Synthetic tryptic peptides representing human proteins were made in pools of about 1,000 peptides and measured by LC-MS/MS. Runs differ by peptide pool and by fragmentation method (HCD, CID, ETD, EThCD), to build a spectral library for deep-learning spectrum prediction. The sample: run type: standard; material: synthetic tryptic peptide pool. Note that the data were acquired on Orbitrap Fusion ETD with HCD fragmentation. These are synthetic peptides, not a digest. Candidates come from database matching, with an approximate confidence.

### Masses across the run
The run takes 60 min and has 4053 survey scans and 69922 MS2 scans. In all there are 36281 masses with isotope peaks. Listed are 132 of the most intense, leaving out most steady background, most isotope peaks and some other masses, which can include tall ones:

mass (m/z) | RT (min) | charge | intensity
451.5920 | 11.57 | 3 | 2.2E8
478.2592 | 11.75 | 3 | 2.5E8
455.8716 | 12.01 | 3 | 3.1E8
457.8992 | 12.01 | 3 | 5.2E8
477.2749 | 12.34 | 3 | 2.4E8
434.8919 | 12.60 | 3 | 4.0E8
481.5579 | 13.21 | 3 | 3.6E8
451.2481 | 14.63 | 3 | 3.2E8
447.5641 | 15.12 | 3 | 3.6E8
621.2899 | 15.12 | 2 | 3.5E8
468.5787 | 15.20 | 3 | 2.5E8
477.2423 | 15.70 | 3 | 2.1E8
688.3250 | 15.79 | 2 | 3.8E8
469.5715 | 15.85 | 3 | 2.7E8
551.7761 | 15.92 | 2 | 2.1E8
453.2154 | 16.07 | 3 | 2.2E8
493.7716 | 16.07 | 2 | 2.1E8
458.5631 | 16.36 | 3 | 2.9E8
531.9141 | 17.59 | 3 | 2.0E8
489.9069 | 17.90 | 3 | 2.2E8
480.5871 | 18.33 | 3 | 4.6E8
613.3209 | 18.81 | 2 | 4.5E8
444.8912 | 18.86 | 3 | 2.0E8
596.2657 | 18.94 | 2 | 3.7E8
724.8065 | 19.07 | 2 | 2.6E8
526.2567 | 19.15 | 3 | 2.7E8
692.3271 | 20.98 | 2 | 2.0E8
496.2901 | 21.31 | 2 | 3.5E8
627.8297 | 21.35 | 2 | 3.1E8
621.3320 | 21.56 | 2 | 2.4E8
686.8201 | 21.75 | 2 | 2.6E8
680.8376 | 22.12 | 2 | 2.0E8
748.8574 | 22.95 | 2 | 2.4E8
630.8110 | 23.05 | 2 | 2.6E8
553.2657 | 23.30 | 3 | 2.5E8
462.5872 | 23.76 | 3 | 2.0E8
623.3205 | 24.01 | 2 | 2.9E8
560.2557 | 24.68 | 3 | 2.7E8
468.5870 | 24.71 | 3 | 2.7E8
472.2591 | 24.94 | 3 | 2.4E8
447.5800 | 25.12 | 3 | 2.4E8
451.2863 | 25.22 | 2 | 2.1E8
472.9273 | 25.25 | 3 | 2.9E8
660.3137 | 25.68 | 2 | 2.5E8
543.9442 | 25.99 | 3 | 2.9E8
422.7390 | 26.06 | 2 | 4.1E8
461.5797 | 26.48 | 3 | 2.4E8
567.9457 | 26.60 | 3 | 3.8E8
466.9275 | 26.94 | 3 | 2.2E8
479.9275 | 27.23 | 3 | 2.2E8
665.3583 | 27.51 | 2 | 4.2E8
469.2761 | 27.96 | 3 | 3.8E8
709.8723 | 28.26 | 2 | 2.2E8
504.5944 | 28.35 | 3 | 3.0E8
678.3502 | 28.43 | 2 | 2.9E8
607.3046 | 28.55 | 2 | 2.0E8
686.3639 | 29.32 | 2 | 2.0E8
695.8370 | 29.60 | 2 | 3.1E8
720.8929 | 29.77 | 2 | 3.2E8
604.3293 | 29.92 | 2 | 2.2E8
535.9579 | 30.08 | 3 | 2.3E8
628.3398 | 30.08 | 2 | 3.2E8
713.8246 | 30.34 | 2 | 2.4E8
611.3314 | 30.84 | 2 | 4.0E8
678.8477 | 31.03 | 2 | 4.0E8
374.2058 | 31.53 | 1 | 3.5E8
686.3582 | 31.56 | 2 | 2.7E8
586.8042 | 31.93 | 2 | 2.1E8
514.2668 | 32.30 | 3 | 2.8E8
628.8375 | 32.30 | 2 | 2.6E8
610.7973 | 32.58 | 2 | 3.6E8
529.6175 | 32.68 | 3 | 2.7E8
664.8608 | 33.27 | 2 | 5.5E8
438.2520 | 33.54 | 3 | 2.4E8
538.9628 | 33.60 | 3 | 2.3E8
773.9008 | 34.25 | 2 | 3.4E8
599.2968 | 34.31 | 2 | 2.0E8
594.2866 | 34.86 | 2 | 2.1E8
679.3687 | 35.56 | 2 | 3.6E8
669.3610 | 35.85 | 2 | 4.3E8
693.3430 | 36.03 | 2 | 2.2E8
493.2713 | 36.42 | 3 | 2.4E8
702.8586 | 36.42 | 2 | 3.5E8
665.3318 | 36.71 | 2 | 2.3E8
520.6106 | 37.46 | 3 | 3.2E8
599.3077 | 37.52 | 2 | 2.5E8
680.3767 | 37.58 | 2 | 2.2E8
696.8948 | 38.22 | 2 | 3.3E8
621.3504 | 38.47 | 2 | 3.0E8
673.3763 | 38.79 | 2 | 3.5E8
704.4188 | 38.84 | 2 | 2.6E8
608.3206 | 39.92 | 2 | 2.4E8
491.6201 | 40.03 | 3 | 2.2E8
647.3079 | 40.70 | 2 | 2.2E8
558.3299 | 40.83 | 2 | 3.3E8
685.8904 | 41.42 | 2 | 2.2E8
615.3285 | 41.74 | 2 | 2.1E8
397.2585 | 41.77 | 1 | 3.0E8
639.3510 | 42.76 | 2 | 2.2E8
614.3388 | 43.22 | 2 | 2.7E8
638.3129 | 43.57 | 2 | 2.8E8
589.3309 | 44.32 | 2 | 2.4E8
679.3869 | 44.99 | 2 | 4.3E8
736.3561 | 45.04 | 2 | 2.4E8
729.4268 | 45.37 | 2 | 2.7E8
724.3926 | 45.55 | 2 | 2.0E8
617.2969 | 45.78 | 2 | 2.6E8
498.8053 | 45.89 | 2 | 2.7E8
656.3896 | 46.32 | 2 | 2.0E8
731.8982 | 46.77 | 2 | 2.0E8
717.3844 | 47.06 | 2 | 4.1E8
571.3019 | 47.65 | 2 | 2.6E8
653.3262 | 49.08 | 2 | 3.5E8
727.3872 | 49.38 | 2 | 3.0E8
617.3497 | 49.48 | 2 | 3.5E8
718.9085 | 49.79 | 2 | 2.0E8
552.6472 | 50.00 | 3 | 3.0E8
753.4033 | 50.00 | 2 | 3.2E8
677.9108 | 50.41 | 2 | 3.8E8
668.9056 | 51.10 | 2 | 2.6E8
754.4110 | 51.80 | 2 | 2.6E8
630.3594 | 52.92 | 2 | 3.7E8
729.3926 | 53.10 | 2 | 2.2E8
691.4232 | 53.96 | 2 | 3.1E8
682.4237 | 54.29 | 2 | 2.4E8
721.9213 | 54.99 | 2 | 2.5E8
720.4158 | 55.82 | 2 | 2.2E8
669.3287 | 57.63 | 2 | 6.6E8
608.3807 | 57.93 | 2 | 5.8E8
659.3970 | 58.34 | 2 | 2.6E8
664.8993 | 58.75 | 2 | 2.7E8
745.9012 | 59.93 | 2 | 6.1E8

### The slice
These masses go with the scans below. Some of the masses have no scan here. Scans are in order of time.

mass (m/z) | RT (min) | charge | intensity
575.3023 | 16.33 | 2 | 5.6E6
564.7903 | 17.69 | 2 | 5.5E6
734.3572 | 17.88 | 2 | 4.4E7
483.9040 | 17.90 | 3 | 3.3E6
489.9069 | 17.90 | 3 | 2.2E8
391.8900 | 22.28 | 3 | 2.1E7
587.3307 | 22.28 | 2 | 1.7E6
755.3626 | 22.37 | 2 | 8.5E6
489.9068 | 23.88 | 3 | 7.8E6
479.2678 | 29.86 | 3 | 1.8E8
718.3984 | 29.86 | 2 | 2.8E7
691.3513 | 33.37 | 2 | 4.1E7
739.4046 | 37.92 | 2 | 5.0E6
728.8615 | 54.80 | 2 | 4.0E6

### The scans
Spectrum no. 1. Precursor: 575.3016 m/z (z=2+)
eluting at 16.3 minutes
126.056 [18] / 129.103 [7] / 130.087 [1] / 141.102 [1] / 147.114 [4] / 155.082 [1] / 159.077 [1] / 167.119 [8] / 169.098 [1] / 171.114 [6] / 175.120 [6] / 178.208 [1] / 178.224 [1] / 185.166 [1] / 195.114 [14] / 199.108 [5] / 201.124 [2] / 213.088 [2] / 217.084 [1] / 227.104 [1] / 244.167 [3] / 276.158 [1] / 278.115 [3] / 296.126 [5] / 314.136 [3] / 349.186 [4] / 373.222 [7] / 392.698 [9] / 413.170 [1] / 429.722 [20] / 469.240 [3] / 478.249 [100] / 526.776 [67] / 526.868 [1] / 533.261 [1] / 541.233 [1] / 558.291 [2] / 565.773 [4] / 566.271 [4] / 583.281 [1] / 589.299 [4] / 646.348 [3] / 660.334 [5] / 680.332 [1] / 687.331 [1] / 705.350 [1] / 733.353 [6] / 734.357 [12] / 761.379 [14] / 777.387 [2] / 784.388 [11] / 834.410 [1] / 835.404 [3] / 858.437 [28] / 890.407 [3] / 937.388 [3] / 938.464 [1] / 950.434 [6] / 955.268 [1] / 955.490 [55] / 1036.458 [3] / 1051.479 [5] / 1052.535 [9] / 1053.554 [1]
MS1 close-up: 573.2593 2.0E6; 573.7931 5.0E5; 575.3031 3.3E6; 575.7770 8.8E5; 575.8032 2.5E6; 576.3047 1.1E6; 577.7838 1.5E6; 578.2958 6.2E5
Peptide: PPPPTASEPTR
Probability: 0.99
Peak identities:
175.120	y1+ +R
373.222	y3+ +PT
589.299	y5+ +SE
660.334	y6+ +A
761.379	y7+ +T
858.437	y8+ +P
429.722	y8++
955.490	y9+ +P
478.249	y9++
1052.535	y10+ +P
526.776	y10++
195.114	b2+ +PP
777.387	b8+
938.464	y9-NH3+
469.240	y9-H2O++
167.119	a2+
159.077	internal-AS
171.114	internal-PT-CO
199.108	internal-PT
217.084	internal-SE
227.104	internal-EP
296.126	internal-SEP-H2O
314.136	internal-SEP
583.281	internal-PPTASE
1053.554	y10+ M+1

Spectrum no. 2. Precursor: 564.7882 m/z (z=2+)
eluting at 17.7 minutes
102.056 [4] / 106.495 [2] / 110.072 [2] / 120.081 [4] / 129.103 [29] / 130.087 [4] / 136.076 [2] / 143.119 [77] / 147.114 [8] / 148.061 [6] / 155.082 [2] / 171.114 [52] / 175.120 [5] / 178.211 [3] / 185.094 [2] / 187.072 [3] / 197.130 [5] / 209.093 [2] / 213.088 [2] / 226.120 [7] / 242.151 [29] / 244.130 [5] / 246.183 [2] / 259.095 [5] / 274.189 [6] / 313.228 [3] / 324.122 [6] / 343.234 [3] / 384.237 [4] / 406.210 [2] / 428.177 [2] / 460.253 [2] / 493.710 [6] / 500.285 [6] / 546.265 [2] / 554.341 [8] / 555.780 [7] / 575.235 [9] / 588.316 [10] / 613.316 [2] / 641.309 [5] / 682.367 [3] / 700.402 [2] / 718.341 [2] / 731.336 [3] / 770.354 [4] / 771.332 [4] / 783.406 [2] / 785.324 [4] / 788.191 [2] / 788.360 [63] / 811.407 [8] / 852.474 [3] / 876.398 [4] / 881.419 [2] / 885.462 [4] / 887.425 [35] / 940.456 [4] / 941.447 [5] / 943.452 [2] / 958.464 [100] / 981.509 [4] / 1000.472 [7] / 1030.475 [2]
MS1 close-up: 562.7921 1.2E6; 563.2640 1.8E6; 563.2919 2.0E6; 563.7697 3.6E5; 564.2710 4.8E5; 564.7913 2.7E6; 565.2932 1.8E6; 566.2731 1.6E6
Peptide: AVAVGRPSNEE
Probability: 0.99
Peak identities:
148.061	y1+ +E
575.235	y5+
731.336	y6+ +R
788.360	y7+ +G
887.425	y8+ +V
958.464	y9+ +A
171.114	b2+ +AV
242.151	b3+ +A
554.341	b6+ +VGR
852.474	b9+ +PSN
981.509	b10+ +E
259.095	y2-H2O+
771.332	y7-NH3+
940.456	y9-H2O+
143.119	a2+
555.780	p-H2O++
185.094	internal-PS
384.237	internal-AVGR
428.177	internal-PSNE
102.056	imm(E)

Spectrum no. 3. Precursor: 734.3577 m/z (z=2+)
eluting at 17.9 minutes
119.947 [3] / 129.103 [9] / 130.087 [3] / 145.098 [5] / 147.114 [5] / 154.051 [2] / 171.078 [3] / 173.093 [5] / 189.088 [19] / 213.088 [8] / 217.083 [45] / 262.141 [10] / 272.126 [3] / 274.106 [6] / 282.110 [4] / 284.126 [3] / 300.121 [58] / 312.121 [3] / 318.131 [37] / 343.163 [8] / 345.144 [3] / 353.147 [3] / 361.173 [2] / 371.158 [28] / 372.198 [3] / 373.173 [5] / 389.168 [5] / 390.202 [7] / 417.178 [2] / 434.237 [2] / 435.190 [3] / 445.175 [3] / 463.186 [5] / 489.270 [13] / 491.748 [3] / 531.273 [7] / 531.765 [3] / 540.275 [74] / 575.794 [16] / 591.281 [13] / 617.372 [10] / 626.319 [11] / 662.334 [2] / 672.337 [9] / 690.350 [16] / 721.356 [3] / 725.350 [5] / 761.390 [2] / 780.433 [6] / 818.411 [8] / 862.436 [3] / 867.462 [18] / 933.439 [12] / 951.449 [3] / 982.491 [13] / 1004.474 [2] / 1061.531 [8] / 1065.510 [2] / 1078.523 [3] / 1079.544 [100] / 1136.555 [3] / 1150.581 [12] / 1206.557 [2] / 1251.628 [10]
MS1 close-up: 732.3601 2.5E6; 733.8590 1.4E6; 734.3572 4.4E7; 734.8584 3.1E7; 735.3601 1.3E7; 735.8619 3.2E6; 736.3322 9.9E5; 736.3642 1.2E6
Peptide: SETAPDSYKVQDK
Probability: 0.99
Peak identities:
147.114	y1+ +K
262.141	y2+ +D
390.202	y3+ +Q
489.270	y4+ +V
617.372	y5+ +K
780.433	y6+ +Y
867.462	y7+ +S
434.237	y7++
982.491	y8+ +D
491.748	y8++
1079.544	y9+ +P
540.275	y9++
1150.581	y10+ +A
575.794	y10++
1251.628	y11+ +T
626.319	y11++
217.083	b2+ +SE
318.131	b3+ +T
389.168	b4+ +A
129.103	y1-H2O+
130.087	y1-NH3+
373.173	y3-NH3+
1061.531	y9-H2O+
531.273	y9-H2O++
531.765	y9-NH3++
300.121	b3-H2O+
371.158	b4-H2O+
189.088	a2+
361.173	a4+
725.350	p-H2O++
145.098	internal-TA-CO
173.093	internal-TA
213.088	internal-PD
284.126	internal-APD
343.163	internal-VQD
463.186	internal-PDSY
591.281	internal-PDSYK
690.350	internal-PDSYKV

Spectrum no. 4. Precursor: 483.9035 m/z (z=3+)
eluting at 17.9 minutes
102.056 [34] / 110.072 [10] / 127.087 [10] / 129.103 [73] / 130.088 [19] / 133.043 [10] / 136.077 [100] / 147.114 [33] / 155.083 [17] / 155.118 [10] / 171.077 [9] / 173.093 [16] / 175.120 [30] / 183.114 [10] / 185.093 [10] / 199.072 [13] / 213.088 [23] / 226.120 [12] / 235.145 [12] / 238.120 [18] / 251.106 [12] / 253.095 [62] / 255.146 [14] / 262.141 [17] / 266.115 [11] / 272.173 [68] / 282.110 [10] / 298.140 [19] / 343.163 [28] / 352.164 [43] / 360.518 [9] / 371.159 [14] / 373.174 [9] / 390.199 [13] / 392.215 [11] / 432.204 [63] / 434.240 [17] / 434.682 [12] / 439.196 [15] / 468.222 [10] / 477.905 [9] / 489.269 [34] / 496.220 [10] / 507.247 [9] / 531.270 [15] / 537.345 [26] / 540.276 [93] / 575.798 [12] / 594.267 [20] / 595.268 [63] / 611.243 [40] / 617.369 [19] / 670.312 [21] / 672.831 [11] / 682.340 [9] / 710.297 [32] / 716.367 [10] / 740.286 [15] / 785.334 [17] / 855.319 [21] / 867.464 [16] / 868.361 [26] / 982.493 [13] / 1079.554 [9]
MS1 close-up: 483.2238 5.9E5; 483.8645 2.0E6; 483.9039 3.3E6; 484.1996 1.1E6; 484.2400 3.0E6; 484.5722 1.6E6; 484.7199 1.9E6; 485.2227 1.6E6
Peptide: S(-18.01)ETAPDSYKVQDK
Probability: 0.45
Alternative assignments: SE(-18.01)TAPDSYKVQDK (0.40)
The doubt is over which residue is modified.
Peak identities, taking the likeliest candidate:
147.114	y1+ +K
262.141	y2+ +D
390.199	y3+ +Q
489.269	y4+ +V
617.369	y5+ +K
867.464	y7+ +SY
434.240	y7++
982.493	y8+ +D
1079.554	y9+ +P
540.276	y9++
575.798	y10++ +A
199.072	b2+ +S(-18.01)E
371.159	b4+ +TA
129.103	y1-H2O+
130.088	y1-NH3+
373.174	y3-NH3+
531.270	y9-H2O++
682.340	y12-NH3++
282.110	b3-H2O+
171.077	a2+
343.163	a4+
477.905	p-H2O+++
102.056	imm(E)
136.077	imm(Y)

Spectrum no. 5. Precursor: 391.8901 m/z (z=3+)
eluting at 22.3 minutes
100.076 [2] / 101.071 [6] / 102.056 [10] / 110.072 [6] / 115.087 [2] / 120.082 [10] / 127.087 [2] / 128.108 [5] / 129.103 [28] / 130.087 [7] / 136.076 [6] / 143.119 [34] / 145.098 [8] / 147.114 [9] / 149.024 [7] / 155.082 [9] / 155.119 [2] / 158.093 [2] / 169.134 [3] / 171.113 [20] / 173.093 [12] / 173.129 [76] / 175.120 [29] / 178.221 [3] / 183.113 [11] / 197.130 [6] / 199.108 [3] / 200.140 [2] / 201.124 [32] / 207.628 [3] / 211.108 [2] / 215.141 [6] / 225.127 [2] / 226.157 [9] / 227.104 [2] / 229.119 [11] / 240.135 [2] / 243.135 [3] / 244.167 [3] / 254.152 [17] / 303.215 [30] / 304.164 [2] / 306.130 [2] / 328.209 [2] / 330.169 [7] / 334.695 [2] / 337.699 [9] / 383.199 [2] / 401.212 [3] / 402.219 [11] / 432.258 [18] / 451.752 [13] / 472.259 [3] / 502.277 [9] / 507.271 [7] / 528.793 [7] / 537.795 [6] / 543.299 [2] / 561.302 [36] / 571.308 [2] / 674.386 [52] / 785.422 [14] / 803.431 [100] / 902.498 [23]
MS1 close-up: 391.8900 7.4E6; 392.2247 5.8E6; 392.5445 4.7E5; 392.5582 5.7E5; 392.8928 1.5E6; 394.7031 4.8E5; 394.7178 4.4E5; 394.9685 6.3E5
Peptide: VATVELEEKR
Probability: 0.99
Peak identities:
175.120	y1+ +R
303.215	y2+ +K
432.258	y3+ +E
561.302	y4+ +E
674.386	y5+ +L
337.699	y5++
803.431	y6+ +E
402.219	y6++
902.498	y7+ +V
451.752	y7++
502.277	y8++ +T
537.795	y9++ +A
171.113	b2+ +VA
158.093	y1-NH3+
207.628	y3-H2O++
543.299	y4-H2O+
785.422	y6-H2O+
528.793	y9-H2O++
254.152	b3-H2O+
143.119	a2+
244.167	a3+
145.098	internal-AT-CO
155.082	internal-AT-H2O
173.093	internal-AT
173.129	internal-TV-CO
183.113	internal-TV-H2O
201.124	internal-TV
211.108	internal-VE-H2O
215.141	internal-EL-CO
225.127	internal-EL-H2O
229.119	internal-VE
243.135	internal-EL
330.169	internal-TVE
102.056	imm(E)

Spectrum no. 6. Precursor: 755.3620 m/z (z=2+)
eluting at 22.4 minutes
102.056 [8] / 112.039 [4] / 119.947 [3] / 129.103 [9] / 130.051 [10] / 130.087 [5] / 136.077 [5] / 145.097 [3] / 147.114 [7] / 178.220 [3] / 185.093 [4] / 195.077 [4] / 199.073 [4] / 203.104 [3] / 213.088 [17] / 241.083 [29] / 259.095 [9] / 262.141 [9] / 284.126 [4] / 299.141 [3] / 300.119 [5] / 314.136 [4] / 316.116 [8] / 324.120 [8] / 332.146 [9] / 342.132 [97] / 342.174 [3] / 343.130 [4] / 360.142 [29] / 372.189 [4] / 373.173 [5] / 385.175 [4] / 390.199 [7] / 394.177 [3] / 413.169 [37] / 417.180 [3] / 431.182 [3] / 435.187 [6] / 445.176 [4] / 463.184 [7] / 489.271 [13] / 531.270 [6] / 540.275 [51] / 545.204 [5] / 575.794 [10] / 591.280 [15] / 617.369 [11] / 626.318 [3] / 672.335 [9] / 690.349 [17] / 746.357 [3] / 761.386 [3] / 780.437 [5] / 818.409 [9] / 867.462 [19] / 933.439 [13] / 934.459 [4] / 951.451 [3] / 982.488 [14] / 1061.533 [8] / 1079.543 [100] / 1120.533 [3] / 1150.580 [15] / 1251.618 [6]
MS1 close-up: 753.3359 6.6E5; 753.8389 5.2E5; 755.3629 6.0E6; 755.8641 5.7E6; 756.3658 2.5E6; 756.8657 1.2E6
Compared with scan 3, this peptide measures about 42.01 Da heavier. The peaks in common include that scan's y7+, y8+, y9+, y9++, y10+, y10++, y11+ and y11++. Shifted by that mass: scan 3's b2+ to 259.095, b3+ to 360.142, b4+ to 431.182.
Peptide: (+42.01)-SETAPDSYKVQDK
Probability: 0.90
Peak identities:
147.114	y1+ +K
262.141	y2+ +D
390.199	y3+ +Q
489.271	y4+ +V
617.369	y5+ +K
780.437	y6+ +Y
867.462	y7+ +S
982.488	y8+ +D
1079.543	y9+ +P
540.275	y9++
1150.580	y10+ +A
575.794	y10++
1251.618	y11+ +T
626.318	y11++
130.051	b1+ +(+42.01)-S
259.095	b2+ +E
360.142	b3+ +T
431.182	b4+ +A
1120.533	b10+
129.103	y1-H2O+
130.087	y1-NH3+
372.189	y3-H2O+
373.173	y3-NH3+
1061.533	y9-H2O+
531.270	y9-H2O++
241.083	b2-H2O+
342.132	b3-H2O+
413.169	b4-H2O+
102.056	a1+
332.146	a3+
746.357	p-H2O++
185.093	internal-PD-CO
213.088	internal-PD
284.126	internal-APD
300.119	internal-PDS
385.175	internal-TAPD
463.184	internal-PDSY
591.280	internal-PDSYK
690.349	internal-PDSYKV
136.077	imm(Y)
343.130	b3-H2O+ M+1

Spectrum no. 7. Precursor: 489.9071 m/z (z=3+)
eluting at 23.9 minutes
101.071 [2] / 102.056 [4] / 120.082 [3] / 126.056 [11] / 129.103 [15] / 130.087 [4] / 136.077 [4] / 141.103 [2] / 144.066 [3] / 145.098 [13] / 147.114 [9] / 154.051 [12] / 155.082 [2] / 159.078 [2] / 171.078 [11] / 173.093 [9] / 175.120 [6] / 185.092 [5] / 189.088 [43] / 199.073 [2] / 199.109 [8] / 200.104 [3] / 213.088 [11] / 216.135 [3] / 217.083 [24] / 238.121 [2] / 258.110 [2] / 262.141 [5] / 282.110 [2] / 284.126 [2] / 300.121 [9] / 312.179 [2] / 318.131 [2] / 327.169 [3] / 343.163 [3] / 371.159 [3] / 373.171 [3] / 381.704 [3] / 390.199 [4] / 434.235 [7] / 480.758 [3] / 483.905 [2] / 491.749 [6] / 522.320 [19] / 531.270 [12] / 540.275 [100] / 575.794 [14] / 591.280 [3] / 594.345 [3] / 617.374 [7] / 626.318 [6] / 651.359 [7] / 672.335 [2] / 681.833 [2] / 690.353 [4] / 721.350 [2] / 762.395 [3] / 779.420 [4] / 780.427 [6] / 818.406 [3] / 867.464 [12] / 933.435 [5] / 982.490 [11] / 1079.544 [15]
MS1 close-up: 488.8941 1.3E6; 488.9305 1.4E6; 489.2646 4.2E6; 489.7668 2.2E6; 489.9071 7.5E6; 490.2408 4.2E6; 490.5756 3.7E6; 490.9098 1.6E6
The same neutral mass as scan 3, at another charge, but 6 min later. The peaks in common include that scan's y7+, y7++, y8+, y8++, y9+, y9++, y10++ and y11++.
Peptide: SETAPDSYKVQDK
Probability: 0.99
Peak identities:
147.114	y1+ +K
262.141	y2+ +D
390.199	y3+ +Q
780.427	y6+ +YKV
867.464	y7+ +S
434.235	y7++
982.490	y8+ +D
491.749	y8++
1079.544	y9+ +P
540.275	y9++
575.794	y10++ +A
626.318	y11++ +T
217.083	b2+ +SE
318.131	b3+ +T
129.103	y1-H2O+
130.087	y1-NH3+
373.171	y3-NH3+
531.270	y9-H2O++
681.833	y12-H2O++
199.073	b2-H2O+
300.121	b3-H2O+
371.159	b4-H2O+
189.088	a2+
483.905	p-H2O+++
145.098	internal-TA-CO
155.082	internal-TA-H2O
173.093	internal-TA
185.092	internal-PD-CO
213.088	internal-PD
284.126	internal-APD
343.163	internal-VQD
591.280	internal-PDSYK
690.353	internal-PDSYKV
101.071	imm(Q)
102.056	imm(E)
136.077	imm(Y)

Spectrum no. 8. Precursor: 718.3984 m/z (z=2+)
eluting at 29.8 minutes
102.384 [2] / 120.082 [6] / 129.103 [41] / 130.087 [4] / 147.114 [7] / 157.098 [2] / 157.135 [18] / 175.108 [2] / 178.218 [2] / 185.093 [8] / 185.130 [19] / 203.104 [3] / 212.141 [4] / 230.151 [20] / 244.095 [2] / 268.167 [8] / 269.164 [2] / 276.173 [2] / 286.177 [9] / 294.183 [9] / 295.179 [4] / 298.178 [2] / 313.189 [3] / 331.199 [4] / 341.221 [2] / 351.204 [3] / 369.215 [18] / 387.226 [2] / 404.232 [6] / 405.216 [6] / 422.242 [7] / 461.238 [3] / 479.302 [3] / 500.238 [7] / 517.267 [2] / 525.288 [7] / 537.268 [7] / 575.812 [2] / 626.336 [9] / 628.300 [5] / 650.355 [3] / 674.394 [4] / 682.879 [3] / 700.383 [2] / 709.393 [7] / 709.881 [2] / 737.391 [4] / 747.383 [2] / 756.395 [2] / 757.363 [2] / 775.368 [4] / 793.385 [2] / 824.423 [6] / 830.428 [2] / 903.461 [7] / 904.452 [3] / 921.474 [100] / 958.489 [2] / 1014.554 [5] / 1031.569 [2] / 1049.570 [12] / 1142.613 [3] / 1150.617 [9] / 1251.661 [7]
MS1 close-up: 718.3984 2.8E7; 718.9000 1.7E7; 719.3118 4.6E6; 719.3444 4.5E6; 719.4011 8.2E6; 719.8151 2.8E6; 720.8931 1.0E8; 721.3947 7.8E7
Peptide: ALTTKPSSLDQFK
Probability: 0.99
Peak identities:
147.114	y1+ +K
294.183	y2+ +F
422.242	y3+ +Q
537.268	y4+ +D
650.355	y5+ +L
737.391	y6+ +S
824.423	y7+ +S
921.474	y8+ +P
461.238	y8++
1049.570	y9+ +K
525.288	y9++
1150.617	y10+ +T
575.812	y10++
1251.661	y11+ +T
626.336	y11++
682.879	y12++ +L
185.130	b2+ +AL
286.177	b3+ +T
387.226	b4+ +T
1014.554	b10+
1142.613	b11+ +Q
129.103	y1-H2O+
130.087	y1-NH3+
276.173	y2-H2O+
404.232	y3-H2O+
405.216	y3-NH3+
903.461	y8-H2O+
904.452	y8-NH3+
268.167	b3-H2O+
369.215	b4-H2O+
298.178	b6-NH3++
157.135	a2+
709.393	p-H2O++
709.881	p-NH3++
157.098	internal-PS-CO
175.108	internal-TT-CO
185.093	internal-PS
203.104	internal-TT
212.141	internal-TK-H2O
230.151	internal-TK
244.095	internal-DQ
295.179	internal-KPS-H2O
313.189	internal-KPS
331.199	internal-TTK
500.238	internal-PSSLD
628.300	internal-PSSLDQ
120.082	imm(F)

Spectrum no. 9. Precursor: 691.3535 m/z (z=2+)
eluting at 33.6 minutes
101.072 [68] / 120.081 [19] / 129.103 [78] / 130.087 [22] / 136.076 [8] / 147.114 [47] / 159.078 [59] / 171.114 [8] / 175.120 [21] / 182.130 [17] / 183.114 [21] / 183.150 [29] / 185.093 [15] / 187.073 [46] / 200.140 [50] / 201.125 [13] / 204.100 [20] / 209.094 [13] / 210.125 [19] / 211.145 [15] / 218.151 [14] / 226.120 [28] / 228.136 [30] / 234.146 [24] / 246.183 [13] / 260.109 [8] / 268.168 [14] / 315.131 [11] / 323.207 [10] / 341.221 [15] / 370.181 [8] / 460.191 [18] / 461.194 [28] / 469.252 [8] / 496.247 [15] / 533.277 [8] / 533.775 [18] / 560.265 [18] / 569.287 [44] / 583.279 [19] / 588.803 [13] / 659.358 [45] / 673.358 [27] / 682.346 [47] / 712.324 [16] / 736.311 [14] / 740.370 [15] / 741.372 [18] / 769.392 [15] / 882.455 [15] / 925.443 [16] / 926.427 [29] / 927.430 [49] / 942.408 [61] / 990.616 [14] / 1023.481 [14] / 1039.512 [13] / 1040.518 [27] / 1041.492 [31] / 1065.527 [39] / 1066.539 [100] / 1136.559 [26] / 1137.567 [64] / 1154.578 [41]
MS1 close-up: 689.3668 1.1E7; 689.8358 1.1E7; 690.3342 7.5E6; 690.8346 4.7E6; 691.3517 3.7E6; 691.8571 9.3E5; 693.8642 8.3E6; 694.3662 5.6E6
Peptide: QVLVTEESFDSK
Probability: 0.99
Peak identities:
147.114	y1+ +K
234.146	y2+ +S
496.247	y4+ +FD
583.279	y5+ +S
712.324	y6+ +E
942.408	y8+ +TE
1041.492	y9+ +V
1154.578	y10+ +L
228.136	b2+ +QV
341.221	b3+ +L
129.103	y1-H2O+
130.087	y1-NH3+
1023.481	y9-H2O+
1136.559	y10-H2O+
1137.567	y10-NH3+
569.287	y10-NH3++
210.125	b2-H2O+
323.207	b3-H2O+
101.072	a1+
200.140	a2+
682.346	p-H2O++
183.114	internal-VT-H2O
201.125	internal-VT
120.081	imm(F)

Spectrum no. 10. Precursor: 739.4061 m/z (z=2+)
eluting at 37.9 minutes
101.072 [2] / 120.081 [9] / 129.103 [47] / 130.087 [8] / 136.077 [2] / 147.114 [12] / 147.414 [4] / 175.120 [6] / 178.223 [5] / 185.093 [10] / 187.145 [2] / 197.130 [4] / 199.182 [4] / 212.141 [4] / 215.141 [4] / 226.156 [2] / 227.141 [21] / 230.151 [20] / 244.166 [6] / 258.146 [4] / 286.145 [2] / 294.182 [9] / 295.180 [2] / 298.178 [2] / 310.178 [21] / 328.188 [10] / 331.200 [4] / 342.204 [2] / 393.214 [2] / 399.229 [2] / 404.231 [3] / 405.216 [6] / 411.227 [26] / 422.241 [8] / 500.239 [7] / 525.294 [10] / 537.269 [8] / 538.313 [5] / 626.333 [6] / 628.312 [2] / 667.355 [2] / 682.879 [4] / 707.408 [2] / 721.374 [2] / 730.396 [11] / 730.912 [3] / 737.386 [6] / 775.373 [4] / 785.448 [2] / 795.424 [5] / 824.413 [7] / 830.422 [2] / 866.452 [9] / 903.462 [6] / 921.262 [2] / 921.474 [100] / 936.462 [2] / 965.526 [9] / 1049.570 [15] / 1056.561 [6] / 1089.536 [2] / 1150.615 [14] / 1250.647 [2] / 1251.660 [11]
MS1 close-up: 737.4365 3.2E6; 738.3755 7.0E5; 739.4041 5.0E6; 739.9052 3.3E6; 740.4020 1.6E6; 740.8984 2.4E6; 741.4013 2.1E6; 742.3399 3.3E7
Against scan 8, this peptide measures about 42.02 Da heavier. Shared peaks include that scan's y7+, y8+, y9+, y9++, y10+, y11+, y11++ and y12++. Shifted by that mass: that scan's b2+ to 227.141, b3+ to 328.188, b10+ to 1056.561.
Peptide: (+42.01)-ALTTKPSSLDQFK
Probability: 0.85
Peak identities:
147.114	y1+ +K
294.182	y2+ +F
422.241	y3+ +Q
537.269	y4+ +D
737.386	y6+ +SL
824.413	y7+ +S
921.474	y8+ +P
1049.570	y9+ +K
525.294	y9++
1150.615	y10+ +T
1251.660	y11+ +T
626.333	y11++
682.879	y12++ +L
227.141	b2+ +(+42.01)-AL
328.188	b3+ +T
1056.561	b10+
129.103	y1-H2O+
130.087	y1-NH3+
404.231	y3-H2O+
405.216	y3-NH3+
903.462	y8-H2O+
310.178	b3-H2O+
411.227	b4-H2O+
730.396	p-H2O++
185.093	internal-PS
187.145	internal-LT-CO
197.130	internal-LT-H2O
212.141	internal-TK-H2O
215.141	internal-LT
226.156	internal-KP
230.151	internal-TK
331.200	internal-TTK
500.239	internal-PSSLD
101.072	imm(Q)
120.081	imm(F)
295.180	y2+ M+1

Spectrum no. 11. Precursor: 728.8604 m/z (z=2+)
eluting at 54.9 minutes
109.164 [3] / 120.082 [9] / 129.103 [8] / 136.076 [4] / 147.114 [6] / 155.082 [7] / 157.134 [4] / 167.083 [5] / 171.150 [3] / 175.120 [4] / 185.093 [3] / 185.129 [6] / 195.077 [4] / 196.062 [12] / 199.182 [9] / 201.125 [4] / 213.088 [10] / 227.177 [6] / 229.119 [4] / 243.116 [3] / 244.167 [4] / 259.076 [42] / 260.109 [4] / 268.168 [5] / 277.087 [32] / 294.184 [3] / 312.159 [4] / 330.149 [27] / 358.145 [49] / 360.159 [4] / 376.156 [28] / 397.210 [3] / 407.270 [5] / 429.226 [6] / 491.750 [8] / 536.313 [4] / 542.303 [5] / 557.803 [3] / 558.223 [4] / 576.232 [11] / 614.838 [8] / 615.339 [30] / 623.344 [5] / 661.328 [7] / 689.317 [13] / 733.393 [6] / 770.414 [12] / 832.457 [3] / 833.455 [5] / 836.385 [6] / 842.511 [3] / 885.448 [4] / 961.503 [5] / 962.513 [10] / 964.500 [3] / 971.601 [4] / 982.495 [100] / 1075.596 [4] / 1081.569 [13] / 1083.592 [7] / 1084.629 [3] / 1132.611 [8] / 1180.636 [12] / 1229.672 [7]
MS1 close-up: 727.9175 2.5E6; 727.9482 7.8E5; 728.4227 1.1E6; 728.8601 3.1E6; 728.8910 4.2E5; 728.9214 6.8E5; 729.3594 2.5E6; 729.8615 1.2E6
Peptide: EM(+15.99)VVPDFSELFK
Probability: 0.99
Peak identities:
147.114	y1+ +K
294.184	y2+ +F
407.270	y3+ +L
536.313	y4+ +E
623.344	y5+ +S
770.414	y6+ +F
885.448	y7+ +D
982.495	y8+ +P
491.750	y8++
1081.569	y9+ +V
1180.636	y10+ +V
277.087	b2+ +EM(+15.99)
376.156	b3+ +V
129.103	y1-H2O+
213.088	b2-CH4SO+
259.076	b2-H2O+
312.159	b3-CH4SO+
358.145	b3-H2O+
360.159	internal-PDF
576.232	internal-PDFSE
689.317	internal-PDFSEL
120.082	imm(F)

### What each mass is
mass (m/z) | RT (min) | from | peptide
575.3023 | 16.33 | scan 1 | PPPPTASEPTR
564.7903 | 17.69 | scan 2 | AVAVGRPSNEE
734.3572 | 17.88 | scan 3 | SETAPDSYKVQDK
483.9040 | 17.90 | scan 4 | S(-18.01)ETAPDSYKVQDK (site uncertain)
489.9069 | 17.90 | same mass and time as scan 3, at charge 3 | SETAPDSYKVQDK
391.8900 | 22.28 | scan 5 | VATVELEEKR
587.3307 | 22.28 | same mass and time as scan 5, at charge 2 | VATVELEEKR
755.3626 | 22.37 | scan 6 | (+42.01)-SETAPDSYKVQDK
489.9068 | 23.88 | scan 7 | SETAPDSYKVQDK
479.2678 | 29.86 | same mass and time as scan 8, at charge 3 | ALTTKPSSLDQFK
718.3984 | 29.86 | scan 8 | ALTTKPSSLDQFK
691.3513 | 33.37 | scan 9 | QVLVTEESFDSK
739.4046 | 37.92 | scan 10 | (+42.01)-ALTTKPSSLDQFK
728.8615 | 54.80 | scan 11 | EM(+15.99)VVPDFSELFK